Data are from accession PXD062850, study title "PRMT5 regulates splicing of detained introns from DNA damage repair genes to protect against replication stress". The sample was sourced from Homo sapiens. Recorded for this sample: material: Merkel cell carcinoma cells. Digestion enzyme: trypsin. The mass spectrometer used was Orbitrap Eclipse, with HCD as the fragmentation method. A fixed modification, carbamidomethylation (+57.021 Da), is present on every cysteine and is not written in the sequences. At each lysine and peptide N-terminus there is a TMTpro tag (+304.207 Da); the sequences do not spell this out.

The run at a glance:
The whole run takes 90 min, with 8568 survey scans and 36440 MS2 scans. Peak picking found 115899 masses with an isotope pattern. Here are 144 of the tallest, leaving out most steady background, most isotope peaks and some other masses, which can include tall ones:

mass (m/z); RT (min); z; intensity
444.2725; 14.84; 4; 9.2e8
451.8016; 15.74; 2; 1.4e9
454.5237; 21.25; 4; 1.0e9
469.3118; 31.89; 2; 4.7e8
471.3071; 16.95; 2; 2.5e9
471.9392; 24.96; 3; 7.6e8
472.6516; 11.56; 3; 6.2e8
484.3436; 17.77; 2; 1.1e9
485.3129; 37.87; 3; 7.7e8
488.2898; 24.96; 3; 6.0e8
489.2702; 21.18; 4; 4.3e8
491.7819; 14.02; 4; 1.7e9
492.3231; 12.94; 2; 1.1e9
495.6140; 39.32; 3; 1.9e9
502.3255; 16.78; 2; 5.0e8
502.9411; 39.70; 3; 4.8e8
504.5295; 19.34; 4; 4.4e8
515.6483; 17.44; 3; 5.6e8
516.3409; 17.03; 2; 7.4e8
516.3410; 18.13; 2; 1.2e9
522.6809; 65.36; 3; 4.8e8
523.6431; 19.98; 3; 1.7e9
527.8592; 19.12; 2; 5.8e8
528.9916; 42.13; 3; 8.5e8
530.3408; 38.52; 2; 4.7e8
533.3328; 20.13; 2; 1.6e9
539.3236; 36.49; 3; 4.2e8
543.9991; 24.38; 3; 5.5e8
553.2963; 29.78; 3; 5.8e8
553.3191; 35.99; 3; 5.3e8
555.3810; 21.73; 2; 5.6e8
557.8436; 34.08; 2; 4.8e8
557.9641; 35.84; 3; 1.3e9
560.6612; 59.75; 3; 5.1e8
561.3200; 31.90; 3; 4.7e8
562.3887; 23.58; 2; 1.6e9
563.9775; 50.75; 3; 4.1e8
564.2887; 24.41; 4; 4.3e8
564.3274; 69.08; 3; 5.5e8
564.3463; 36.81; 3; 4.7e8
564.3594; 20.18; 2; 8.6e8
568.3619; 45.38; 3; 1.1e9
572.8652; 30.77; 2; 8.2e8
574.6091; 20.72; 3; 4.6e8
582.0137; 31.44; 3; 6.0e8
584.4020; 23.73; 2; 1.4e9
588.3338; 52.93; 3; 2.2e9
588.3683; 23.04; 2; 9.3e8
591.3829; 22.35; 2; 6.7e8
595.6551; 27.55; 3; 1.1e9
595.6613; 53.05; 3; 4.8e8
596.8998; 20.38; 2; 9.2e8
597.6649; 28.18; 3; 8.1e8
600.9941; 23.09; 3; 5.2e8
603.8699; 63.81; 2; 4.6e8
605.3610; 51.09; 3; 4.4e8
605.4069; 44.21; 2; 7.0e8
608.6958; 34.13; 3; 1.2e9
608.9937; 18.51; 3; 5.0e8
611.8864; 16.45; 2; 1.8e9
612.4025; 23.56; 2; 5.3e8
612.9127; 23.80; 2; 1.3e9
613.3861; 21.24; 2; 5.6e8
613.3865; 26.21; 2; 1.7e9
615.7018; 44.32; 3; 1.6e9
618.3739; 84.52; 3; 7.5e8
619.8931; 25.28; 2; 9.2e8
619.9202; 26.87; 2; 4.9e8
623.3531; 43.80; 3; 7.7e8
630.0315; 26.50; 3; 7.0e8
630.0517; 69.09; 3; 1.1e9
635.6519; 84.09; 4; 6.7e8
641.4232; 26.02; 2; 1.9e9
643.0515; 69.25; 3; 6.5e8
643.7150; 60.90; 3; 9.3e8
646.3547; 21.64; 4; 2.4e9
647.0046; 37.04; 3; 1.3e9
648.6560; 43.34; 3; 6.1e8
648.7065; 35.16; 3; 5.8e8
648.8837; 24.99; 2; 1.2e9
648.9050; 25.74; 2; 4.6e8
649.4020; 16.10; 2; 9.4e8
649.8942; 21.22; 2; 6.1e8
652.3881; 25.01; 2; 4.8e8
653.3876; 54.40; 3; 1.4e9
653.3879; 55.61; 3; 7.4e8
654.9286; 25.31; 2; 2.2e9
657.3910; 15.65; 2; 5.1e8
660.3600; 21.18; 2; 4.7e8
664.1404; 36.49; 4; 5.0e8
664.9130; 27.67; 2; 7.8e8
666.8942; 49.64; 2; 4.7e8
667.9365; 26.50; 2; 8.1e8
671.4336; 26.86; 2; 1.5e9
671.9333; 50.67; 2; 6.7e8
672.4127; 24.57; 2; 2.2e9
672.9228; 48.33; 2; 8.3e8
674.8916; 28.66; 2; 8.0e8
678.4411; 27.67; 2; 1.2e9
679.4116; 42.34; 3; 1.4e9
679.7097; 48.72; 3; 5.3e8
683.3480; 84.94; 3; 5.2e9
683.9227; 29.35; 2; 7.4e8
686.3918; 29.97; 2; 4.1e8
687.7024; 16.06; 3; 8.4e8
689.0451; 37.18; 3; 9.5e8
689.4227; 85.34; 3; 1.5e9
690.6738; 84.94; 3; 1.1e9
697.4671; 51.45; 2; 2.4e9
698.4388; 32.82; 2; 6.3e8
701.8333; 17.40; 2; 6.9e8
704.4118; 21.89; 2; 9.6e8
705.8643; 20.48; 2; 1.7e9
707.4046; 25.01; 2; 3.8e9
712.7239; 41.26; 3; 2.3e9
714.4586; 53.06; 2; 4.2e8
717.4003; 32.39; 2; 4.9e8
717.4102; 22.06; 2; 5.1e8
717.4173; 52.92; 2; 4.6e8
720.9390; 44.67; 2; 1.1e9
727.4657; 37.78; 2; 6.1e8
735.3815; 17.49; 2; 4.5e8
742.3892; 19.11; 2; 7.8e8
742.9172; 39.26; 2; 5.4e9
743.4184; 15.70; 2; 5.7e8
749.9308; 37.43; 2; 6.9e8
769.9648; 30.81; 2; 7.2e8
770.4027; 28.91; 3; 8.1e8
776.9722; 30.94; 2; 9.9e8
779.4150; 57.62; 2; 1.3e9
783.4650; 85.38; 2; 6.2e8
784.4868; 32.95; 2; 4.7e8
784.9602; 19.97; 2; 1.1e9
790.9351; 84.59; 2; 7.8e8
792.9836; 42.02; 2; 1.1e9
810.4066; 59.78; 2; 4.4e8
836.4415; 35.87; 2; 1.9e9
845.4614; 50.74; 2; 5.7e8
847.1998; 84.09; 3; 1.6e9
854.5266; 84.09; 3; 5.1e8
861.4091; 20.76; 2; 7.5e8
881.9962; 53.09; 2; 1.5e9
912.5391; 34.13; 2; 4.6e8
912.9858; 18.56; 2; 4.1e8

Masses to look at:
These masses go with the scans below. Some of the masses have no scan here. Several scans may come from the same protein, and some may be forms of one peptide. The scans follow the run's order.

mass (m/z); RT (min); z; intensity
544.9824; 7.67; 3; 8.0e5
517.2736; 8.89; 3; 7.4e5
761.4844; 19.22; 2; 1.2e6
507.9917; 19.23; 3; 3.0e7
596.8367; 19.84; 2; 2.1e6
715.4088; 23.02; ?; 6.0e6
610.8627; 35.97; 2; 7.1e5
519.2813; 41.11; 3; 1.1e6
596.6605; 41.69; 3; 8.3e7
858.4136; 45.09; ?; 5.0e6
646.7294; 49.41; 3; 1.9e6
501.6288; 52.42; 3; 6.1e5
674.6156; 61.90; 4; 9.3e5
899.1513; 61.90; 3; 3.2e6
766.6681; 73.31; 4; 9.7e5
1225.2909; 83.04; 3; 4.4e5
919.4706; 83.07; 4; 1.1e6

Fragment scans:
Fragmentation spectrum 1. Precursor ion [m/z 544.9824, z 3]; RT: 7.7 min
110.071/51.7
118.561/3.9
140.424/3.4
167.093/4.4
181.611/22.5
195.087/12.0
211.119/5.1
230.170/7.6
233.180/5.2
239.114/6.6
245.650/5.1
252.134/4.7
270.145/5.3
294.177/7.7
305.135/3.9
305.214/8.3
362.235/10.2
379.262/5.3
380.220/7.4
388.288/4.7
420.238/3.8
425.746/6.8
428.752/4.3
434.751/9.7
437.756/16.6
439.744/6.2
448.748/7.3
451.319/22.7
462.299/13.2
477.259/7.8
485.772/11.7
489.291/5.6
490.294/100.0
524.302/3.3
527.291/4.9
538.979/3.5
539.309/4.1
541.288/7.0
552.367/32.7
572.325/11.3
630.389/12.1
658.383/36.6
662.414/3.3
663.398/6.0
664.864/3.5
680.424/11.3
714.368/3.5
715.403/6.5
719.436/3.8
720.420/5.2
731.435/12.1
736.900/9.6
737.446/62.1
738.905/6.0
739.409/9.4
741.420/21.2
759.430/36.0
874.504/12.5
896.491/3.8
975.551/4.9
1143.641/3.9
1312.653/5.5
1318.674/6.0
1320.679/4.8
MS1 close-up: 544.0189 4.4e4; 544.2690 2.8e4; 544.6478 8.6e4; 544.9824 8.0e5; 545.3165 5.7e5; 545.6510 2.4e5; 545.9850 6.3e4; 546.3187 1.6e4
Peak labels: 451.319 -> y1 +K; 552.367 -> y2 +T; 680.424 -> y3 +Q; 737.446 -> y4 +G; 874.504 -> y5 +H; 437.756 -> y5²⁺; 975.551 -> y6 +T; 1143.641 -> y8 +PA; 572.325 -> y8²⁺; 362.235 -> b1 +G; 490.294 -> b2 +Q; 658.383 -> b4 +PA; 759.430 -> b5 +T; 896.491 -> b6 +H; 448.748 -> b6²⁺; 477.259 -> b7²⁺ +G; 541.288 -> b8²⁺ +Q; 662.414 -> y3-H2O; 663.398 -> y3-NH3; 719.436 -> y4-H2O; 720.420 -> y4-NH3; 428.752 -> y5-H2O²⁺; 741.420 -> b5-H2O; 439.744 -> b6-H2O²⁺; 462.299 -> a2; 630.389 -> a4; 731.435 -> a5; 538.979 -> p-H2O³⁺; 539.309 -> p-NH3³⁺; 167.093 -> int(HG-CO); 195.087 -> int(HG); 211.119 -> int(TH-CO); 239.114 -> int(TH); 252.134 -> int(PAT-H2O); 270.145 -> int(PAT); 110.071 -> imm H; 305.214 -> intact tag
Sequence: GQPATHGQTK, 99%

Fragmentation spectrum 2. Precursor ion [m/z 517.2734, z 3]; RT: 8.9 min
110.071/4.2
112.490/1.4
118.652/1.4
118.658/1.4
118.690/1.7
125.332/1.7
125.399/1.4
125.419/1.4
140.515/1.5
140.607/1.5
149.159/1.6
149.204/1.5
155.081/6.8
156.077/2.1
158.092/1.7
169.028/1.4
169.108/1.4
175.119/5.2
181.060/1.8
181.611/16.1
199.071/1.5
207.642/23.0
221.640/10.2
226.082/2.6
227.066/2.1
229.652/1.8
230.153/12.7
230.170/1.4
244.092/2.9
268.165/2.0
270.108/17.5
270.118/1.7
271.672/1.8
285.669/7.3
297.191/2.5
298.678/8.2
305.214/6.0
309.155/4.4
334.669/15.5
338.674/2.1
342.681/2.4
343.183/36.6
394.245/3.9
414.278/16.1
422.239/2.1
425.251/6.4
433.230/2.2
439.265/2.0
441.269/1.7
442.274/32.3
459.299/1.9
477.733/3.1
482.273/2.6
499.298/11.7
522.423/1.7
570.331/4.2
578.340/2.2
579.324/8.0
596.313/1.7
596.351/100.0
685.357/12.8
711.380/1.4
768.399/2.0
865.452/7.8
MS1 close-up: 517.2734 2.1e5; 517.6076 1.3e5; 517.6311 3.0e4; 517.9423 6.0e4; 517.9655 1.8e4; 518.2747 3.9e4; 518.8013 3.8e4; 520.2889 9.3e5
Peak labels: 175.119 -> y1 +R; 499.298 -> y5; 596.351 -> y6 +P; 298.678 -> y6²⁺; 711.380 -> y7 +D; 768.399 -> y8 +G; 865.452 -> y9 +P; 433.230 -> y9²⁺; 442.274 -> b1 +H; 221.640 -> b1²⁺; 570.331 -> b2 +Q; 285.669 -> b2²⁺; 685.357 -> b3 +D; 343.183 -> b3²⁺; 477.733 -> b6²⁺ +PGD; 158.092 -> y1-NH3; 425.251 -> y4-NH3; 482.273 -> y5-NH3; 579.324 -> y6-NH3; 334.669 -> b3-NH3²⁺; 414.278 -> a1; 155.081 -> int(PG); 244.092 -> int(QD); 268.165 -> int(PGI); 270.108 -> int(DPG); 309.155 -> int(PGPG); 422.239 -> int(PGPGI); 110.071 -> imm H; 305.214 -> intact tag
Sequence: HQDPGDPGPGIR, 99%

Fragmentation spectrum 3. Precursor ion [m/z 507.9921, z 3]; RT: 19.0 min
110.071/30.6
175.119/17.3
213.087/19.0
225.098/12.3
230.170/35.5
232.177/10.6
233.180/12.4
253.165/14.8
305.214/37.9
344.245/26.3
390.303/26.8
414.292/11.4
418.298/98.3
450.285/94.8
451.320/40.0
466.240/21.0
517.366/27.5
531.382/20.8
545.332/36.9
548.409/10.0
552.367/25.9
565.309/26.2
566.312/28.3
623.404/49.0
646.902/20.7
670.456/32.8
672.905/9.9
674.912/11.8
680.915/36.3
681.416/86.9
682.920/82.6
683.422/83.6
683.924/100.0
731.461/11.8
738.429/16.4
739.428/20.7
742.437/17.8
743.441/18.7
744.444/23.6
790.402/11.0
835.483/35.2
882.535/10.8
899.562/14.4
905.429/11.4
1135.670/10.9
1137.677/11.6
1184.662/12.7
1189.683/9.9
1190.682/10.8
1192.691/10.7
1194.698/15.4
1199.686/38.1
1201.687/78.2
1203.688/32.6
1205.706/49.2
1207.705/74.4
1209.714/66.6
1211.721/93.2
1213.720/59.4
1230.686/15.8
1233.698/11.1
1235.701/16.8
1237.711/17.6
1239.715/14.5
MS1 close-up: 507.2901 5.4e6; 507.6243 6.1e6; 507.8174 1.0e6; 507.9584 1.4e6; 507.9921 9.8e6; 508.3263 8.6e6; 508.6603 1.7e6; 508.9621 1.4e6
Peak labels: 451.320 -> y1 +K; 552.367 -> y2 +T; 623.404 -> y3 +A; 738.429 -> y4 +D; 835.483 -> y5 +P; 418.298 -> b1 +I; 531.382 -> b2 +L; 344.245 -> b3²⁺ +R; 899.562 -> b5 +PD; 450.285 -> b5²⁺; 670.456 -> b3-NH3; 882.535 -> b5-NH3; 390.303 -> a1; 305.214 -> intact tag
Sequence: ILRPDATK, 99%

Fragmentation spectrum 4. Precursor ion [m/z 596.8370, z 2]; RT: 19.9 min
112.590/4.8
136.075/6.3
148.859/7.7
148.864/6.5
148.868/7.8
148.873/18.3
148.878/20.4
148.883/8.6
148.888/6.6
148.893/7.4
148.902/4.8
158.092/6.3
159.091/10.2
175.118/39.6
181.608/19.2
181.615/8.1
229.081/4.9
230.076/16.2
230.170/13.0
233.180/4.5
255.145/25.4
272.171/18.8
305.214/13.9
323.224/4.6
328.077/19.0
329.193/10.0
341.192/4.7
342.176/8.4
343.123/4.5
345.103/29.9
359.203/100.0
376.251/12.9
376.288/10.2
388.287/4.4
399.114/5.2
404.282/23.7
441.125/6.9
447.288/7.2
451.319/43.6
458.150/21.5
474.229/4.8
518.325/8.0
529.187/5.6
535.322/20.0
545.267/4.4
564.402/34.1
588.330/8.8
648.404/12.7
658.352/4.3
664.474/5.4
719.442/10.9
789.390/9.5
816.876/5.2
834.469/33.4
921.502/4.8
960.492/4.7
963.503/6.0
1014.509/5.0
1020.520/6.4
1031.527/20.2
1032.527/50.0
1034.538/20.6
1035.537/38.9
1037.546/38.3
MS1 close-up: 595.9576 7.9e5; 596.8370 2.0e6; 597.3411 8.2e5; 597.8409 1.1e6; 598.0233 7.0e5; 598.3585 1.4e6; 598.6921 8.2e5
Peak labels: 175.118 -> y1 +R; 272.171 -> y2 +P; 359.203 -> y3 +S; 474.229 -> y4 +D; 545.267 -> y5 +A; 658.352 -> y6 +L; 789.390 -> y7 +M; 404.282 -> b1 +V; 535.322 -> b2 +M; 648.404 -> b3 +L; 719.442 -> b4 +A; 834.469 -> b5 +D; 921.502 -> b6 +S; 158.092 -> y1-NH3; 255.145 -> y2-NH3; 341.192 -> y3-H2O; 342.176 -> y3-NH3; 376.288 -> a1; 305.214 -> intact tag
Sequence: VMLADSPR, 99%

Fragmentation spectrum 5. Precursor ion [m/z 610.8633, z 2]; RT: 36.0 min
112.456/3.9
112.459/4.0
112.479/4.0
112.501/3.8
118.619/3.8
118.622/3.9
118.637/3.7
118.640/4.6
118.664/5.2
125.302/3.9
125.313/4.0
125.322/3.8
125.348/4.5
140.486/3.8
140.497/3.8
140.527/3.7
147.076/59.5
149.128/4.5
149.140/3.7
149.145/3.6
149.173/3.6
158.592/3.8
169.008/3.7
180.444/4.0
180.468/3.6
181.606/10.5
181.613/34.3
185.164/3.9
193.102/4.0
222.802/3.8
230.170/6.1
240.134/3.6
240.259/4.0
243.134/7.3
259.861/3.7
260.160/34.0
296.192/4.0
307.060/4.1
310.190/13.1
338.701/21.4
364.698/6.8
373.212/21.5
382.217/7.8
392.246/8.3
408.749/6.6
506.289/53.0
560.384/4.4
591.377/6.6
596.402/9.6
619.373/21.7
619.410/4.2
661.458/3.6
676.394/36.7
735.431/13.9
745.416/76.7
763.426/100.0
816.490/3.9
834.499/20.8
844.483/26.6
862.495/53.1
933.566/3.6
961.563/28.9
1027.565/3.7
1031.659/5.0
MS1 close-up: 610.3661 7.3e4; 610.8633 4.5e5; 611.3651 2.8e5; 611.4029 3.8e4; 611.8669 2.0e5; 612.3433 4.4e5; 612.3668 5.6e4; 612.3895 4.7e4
Peak labels: 147.076 -> y1 +Q; 260.160 -> y2 +L; 392.246 -> b1 +S; 506.289 -> b2 +N; 619.373 -> b3 +L; 676.394 -> b4 +G; 763.426 -> b5 +S; 862.495 -> b6 +V; 961.563 -> b7 +V; 243.134 -> y2-NH3; 745.416 -> b5-H2O; 844.483 -> b6-H2O; 591.377 -> a3; 735.431 -> a5; 834.499 -> a6; 933.566 -> a7
Sequence: SNLGSVVLQ, 99%

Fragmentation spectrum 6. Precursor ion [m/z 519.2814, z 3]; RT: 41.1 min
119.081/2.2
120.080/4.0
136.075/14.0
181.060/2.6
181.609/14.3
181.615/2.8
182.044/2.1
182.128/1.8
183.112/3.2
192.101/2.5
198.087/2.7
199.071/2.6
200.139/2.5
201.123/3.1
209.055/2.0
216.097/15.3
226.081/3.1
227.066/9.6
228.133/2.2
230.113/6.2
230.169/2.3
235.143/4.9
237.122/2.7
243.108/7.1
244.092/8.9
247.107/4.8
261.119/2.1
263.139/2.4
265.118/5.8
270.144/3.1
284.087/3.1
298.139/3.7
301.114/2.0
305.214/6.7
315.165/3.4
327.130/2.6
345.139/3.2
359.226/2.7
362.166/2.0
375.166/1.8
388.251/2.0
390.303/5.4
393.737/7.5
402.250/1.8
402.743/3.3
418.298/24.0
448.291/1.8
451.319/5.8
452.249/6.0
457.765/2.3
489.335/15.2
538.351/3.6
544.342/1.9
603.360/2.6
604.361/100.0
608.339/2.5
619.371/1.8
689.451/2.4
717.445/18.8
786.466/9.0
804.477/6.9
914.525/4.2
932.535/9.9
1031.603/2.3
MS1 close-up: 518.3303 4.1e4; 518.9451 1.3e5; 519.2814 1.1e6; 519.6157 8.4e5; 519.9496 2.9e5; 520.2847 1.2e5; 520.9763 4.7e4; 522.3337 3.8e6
Peak labels: 261.119 -> y2 +QN; 362.166 -> y3 +T; 418.298 -> b1 +I; 489.335 -> b2 +A; 604.361 -> b3 +D; 717.445 -> b4 +I; 804.477 -> b5 +S; 932.535 -> b6 +Q; 1031.603 -> b7 +V; 243.108 -> y2-H2O; 244.092 -> y2-NH3; 345.139 -> y3-NH3; 786.466 -> b5-H2O; 914.525 -> b6-H2O; 390.303 -> a1; 689.451 -> a4; 183.112 -> int(IS-H2O); 198.087 -> int(SQ-H2O); 200.139 -> int(QV-CO); 201.123 -> int(IS); 216.097 -> int(SQ); 228.133 -> int(QV); 230.113 -> int(TQ); 235.143 -> int(VY-CO); 237.122 -> int(YT-CO); 247.107 -> int(YT-H2O); 263.139 -> int(VY); 265.118 -> int(YT); 315.165 -> int(SQV); 136.075 -> imm Y; 305.214 -> intact tag
Sequence: IADISQVYTQN, 99%

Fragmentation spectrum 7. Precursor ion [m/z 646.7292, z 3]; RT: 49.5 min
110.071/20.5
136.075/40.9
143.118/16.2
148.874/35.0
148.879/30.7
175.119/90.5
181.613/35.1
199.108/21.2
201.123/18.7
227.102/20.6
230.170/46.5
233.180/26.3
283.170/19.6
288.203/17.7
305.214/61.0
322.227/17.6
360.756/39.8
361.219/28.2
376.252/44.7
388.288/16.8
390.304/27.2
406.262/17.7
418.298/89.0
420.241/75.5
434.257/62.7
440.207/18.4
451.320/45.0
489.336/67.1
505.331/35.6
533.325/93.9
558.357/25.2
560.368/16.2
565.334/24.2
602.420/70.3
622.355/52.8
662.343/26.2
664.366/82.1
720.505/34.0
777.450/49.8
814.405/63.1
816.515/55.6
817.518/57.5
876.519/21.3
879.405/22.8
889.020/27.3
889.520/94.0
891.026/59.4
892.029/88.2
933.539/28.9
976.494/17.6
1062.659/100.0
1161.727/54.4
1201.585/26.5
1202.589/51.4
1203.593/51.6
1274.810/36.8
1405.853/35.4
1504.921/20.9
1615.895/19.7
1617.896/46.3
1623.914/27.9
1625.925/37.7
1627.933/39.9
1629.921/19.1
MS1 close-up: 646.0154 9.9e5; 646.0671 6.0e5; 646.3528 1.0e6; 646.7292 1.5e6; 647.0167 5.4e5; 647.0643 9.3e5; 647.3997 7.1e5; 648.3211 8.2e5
Peak labels: 175.119 -> y1 +R; 288.203 -> y2 +I; 720.505 -> y3 +K; 360.756 -> y3²⁺; 1062.659 -> y7; 1161.727 -> y8 +V; 1274.810 -> y9 +L; 1405.853 -> y10 +M; 1504.921 -> y11 +V; 434.257 -> b1 +E; 533.325 -> b2 +V; 664.366 -> b3 +M; 777.450 -> b4 +L; 876.519 -> b5 +V; 933.539 -> b6 +G; 817.518 -> y4-H2O; 406.262 -> a1; 505.331 -> a2; 305.214 -> intact tag
Sequence: EVMLVGIGDKIR, 99%

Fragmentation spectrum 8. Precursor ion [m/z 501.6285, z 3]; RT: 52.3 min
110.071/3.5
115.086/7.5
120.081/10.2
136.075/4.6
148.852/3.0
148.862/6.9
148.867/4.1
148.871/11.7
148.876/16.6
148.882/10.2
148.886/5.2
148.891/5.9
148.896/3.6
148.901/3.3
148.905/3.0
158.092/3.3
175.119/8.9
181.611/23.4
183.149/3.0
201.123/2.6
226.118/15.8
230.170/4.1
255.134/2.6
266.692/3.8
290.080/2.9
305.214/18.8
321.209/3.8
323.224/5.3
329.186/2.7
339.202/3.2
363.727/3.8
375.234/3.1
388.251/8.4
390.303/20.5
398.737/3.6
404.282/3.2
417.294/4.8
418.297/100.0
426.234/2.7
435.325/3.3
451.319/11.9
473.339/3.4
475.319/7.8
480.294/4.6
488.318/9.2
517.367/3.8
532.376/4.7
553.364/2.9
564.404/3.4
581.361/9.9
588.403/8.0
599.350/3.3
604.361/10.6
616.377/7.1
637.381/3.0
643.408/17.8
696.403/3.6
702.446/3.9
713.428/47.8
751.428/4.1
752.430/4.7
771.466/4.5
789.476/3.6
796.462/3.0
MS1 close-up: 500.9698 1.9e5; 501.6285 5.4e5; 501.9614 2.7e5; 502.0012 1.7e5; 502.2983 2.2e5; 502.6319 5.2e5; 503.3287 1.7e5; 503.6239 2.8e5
Peak labels: 175.119 -> y1 +R; 375.234 -> y3 +SI; 488.318 -> y4 +L; 616.377 -> y5 +Q; 713.428 -> y6 +P; 418.297 -> b1 +L; 643.408 -> b3 +PQ; 158.092 -> y1-NH3; 599.350 -> y5-NH3; 696.403 -> y6-NH3; 796.462 -> y7-CH4SO; 390.303 -> a1; 480.294 -> p-CH4SO³⁺; 201.123 -> int(LS); 226.118 -> int(PQ); 339.202 -> int(PQL); 426.234 -> int(PQLS); 305.214 -> intact tag
Sequence: LPQM(ox)PQLSIR, 99%

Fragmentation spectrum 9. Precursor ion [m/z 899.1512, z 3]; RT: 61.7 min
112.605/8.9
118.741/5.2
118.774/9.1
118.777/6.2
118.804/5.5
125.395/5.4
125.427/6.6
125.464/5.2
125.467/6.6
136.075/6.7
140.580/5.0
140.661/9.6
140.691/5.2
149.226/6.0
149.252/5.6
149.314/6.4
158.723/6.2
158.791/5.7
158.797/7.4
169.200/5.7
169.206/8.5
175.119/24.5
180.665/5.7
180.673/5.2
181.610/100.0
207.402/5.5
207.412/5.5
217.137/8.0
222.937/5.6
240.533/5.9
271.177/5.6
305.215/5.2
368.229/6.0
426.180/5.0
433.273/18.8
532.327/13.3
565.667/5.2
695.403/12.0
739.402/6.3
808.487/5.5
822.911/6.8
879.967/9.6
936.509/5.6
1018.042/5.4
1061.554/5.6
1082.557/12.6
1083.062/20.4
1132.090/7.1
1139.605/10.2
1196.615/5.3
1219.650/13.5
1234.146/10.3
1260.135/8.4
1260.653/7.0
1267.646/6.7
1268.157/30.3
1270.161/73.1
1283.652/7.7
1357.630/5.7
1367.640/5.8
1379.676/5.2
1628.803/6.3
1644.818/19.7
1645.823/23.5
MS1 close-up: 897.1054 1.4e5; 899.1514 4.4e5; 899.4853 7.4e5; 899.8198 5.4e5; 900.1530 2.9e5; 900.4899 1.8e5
Peak labels: 175.119 -> y1 +R; 532.327 -> y4 +LML; 1219.650 -> y10; 1379.676 -> y11 +C; 1644.818 -> y14 +PPA; 822.911 -> y14²⁺; 1132.090 -> y19²⁺; 433.273 -> b1 +Q; 695.403 -> b3 +VY; 808.487 -> b4 +L; 879.967 -> b13²⁺; 936.509 -> b14²⁺ +L; 1018.042 -> b15²⁺ +Y; 1082.557 -> b16²⁺ +E; 271.177 -> y2-NH3; 426.180 -> int(PPAC); 136.075 -> imm Y; 305.215 -> intact tag; 1083.062 -> b16²⁺+i; 1645.823 -> y14+i
Sequence: QVYLSRPPACPQGLYELMLR, 99%

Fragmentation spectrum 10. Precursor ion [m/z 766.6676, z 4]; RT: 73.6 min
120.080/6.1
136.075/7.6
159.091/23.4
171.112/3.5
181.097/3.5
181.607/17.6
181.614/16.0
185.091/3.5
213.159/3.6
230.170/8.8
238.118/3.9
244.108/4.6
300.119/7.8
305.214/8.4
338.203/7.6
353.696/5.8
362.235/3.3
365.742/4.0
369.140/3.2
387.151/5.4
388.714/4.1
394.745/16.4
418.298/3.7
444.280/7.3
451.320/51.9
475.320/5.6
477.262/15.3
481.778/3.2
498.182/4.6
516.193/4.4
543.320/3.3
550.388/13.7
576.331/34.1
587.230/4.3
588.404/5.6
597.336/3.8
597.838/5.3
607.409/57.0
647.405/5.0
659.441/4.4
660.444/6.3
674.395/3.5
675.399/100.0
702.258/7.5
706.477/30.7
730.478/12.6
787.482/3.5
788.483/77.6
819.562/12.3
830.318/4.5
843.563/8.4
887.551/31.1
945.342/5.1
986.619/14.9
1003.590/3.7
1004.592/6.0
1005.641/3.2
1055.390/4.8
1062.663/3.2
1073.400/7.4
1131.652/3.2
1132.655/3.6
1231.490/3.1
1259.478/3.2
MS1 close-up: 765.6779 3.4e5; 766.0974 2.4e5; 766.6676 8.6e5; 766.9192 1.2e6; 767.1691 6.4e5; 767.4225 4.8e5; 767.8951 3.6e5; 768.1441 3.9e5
Peak labels: 451.320 -> y1 +K; 550.388 -> y2 +V; 607.409 -> y3 +G; 706.477 -> y4 +V; 819.562 -> y5 +L; 1005.641 -> y6 +W; 1062.663 -> y7 +G; 362.235 -> b1 +G; 477.262 -> b2 +D; 576.331 -> b3 +V; 675.399 -> b4 +V; 788.483 -> b5 +L; 887.551 -> b6 +V; 986.619 -> b7 +V; 647.405 -> a4; 185.091 -> int(PS); 213.159 -> int(VL); 244.108 -> int(GW); 300.119 -> int(PSD); 387.151 -> int(PSDS); 516.193 -> int(PSDSE); 587.230 -> int(PSDSEA); 159.091 -> imm W; 305.214 -> intact tag
Sequence: GDVVLVVPSDSEADQDAGWLVGVK, 99%

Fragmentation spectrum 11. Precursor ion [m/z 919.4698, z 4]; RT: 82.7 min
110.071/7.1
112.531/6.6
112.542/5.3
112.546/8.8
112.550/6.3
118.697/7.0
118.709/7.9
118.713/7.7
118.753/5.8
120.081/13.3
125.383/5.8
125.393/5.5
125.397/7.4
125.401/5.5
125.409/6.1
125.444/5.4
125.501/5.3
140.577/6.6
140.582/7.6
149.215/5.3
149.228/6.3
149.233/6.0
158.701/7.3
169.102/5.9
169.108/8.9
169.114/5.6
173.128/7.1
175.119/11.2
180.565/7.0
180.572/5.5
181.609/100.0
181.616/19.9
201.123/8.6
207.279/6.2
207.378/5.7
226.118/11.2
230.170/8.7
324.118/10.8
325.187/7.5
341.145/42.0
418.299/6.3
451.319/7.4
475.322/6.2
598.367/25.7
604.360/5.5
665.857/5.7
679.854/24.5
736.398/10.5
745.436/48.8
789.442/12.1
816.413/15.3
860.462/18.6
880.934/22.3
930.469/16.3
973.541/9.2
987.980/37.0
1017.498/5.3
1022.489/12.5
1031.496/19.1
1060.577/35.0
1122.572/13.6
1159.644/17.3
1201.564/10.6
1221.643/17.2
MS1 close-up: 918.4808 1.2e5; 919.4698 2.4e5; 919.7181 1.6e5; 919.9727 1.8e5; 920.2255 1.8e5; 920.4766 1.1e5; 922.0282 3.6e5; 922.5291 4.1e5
Peak labels: 175.119 -> y1 +R; 598.367 -> y5; 745.436 -> y6 +F; 860.462 -> y7 +D; 973.541 -> y8 +L; 1060.577 -> y9 +S; 1159.644 -> y10 +V; 418.299 -> b1 +L; 475.322 -> b2 +G; 604.360 -> b3 +E; 789.442 -> b5 +GQ; 1122.572 -> b8 +FGE; 1221.643 -> b9 +V; 679.854 -> b10²⁺ +H; 736.398 -> b11²⁺ +L; 816.413 -> b12²⁺ +C; 880.934 -> b13²⁺ +E; 930.469 -> b14²⁺ +V; 987.980 -> b15²⁺ +D; 1031.496 -> b16²⁺ +S; 1201.564 -> b19²⁺ +PQD; 1022.489 -> b16-H2O²⁺; 173.128 -> int(SL-CO); 201.123 -> int(SL); 226.118 -> int(PQ); 325.187 -> int(PLN); 341.145 -> int(PQD); 110.071 -> imm H; 120.081 -> imm F
Sequence: LGEGQFGEVHLCEVDSPQDLVSLDFPLNVR with an M+1 precursor, 99%

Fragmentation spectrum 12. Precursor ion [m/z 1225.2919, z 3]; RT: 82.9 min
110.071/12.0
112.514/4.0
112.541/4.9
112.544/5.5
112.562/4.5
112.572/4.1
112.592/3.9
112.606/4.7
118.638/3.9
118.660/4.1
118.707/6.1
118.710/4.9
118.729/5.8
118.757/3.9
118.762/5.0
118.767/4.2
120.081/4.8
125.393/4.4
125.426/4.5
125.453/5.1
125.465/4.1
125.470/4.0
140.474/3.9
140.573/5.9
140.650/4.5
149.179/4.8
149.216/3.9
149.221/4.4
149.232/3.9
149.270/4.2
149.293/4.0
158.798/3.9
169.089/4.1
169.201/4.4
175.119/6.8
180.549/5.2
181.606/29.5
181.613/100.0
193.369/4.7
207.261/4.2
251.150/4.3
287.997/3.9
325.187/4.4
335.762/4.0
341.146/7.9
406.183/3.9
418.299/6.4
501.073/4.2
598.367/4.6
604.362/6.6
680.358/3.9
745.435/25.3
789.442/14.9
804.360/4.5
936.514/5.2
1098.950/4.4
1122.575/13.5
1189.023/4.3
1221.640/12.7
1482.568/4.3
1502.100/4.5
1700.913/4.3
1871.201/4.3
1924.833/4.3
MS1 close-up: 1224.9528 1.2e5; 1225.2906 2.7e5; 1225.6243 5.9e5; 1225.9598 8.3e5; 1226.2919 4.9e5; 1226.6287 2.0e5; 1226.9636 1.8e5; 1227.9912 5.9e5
Peak labels: 175.119 -> y1 +R; 598.367 -> y5; 745.435 -> y6 +F; 418.299 -> b1 +L; 604.362 -> b3 +GE; 789.442 -> b5 +GQ; 936.514 -> b6 +F; 1122.575 -> b8 +GE; 1221.640 -> b9 +V; 325.187 -> int(PLN); 341.146 -> int(PQD); 110.071 -> imm H; 120.081 -> imm F
Sequence: LGEGQFGEVHLCEVDSPQDLVSLDFPLNVR, 90%

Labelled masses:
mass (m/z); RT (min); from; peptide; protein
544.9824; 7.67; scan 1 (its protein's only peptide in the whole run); GQPATHGQTK; MRPL3 (rests on one peptide)
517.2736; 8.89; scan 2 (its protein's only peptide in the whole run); HQDPGDPGPGIR; SMG8 (rests on one peptide)
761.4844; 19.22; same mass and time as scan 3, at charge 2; ILRPDATK; DDR1
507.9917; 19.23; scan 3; ILRPDATK; DDR1
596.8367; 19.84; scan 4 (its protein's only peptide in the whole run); VMLADSPR; RBM45 (rests on one peptide)
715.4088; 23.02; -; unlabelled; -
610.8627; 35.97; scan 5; SNLGSVVLQ; DHX15
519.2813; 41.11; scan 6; IADISQVYTQN; PSMA6
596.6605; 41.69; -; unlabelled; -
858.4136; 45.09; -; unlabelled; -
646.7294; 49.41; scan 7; EVMLVGIGDKIR; ATP5F1C
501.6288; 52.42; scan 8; LPQM(ox)PQLSIR; EMSY
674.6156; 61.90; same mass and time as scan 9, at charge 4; QVYLSRPPACPQGLYELMLR; DDR1
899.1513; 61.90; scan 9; QVYLSRPPACPQGLYELMLR; DDR1
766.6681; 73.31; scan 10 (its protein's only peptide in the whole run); GDVVLVVPSDSEADQDAGWLVGVK; AMPH (rests on one peptide)
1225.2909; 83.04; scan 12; LGEGQFGEVHLCEVDSPQDLVSLDFPLNVR; DDR1
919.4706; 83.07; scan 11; LGEGQFGEVHLCEVDSPQDLVSLDFPLNVR with an M+1 precursor; DDR1

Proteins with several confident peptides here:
- Scans 3, 9, 11 and 12: 3 peptides of Epithelial discoidin domain-containing receptor 1 (DDR1, Q08345). These scans cover residues 616-645, 656-663 and 867-886 of its 913 residues.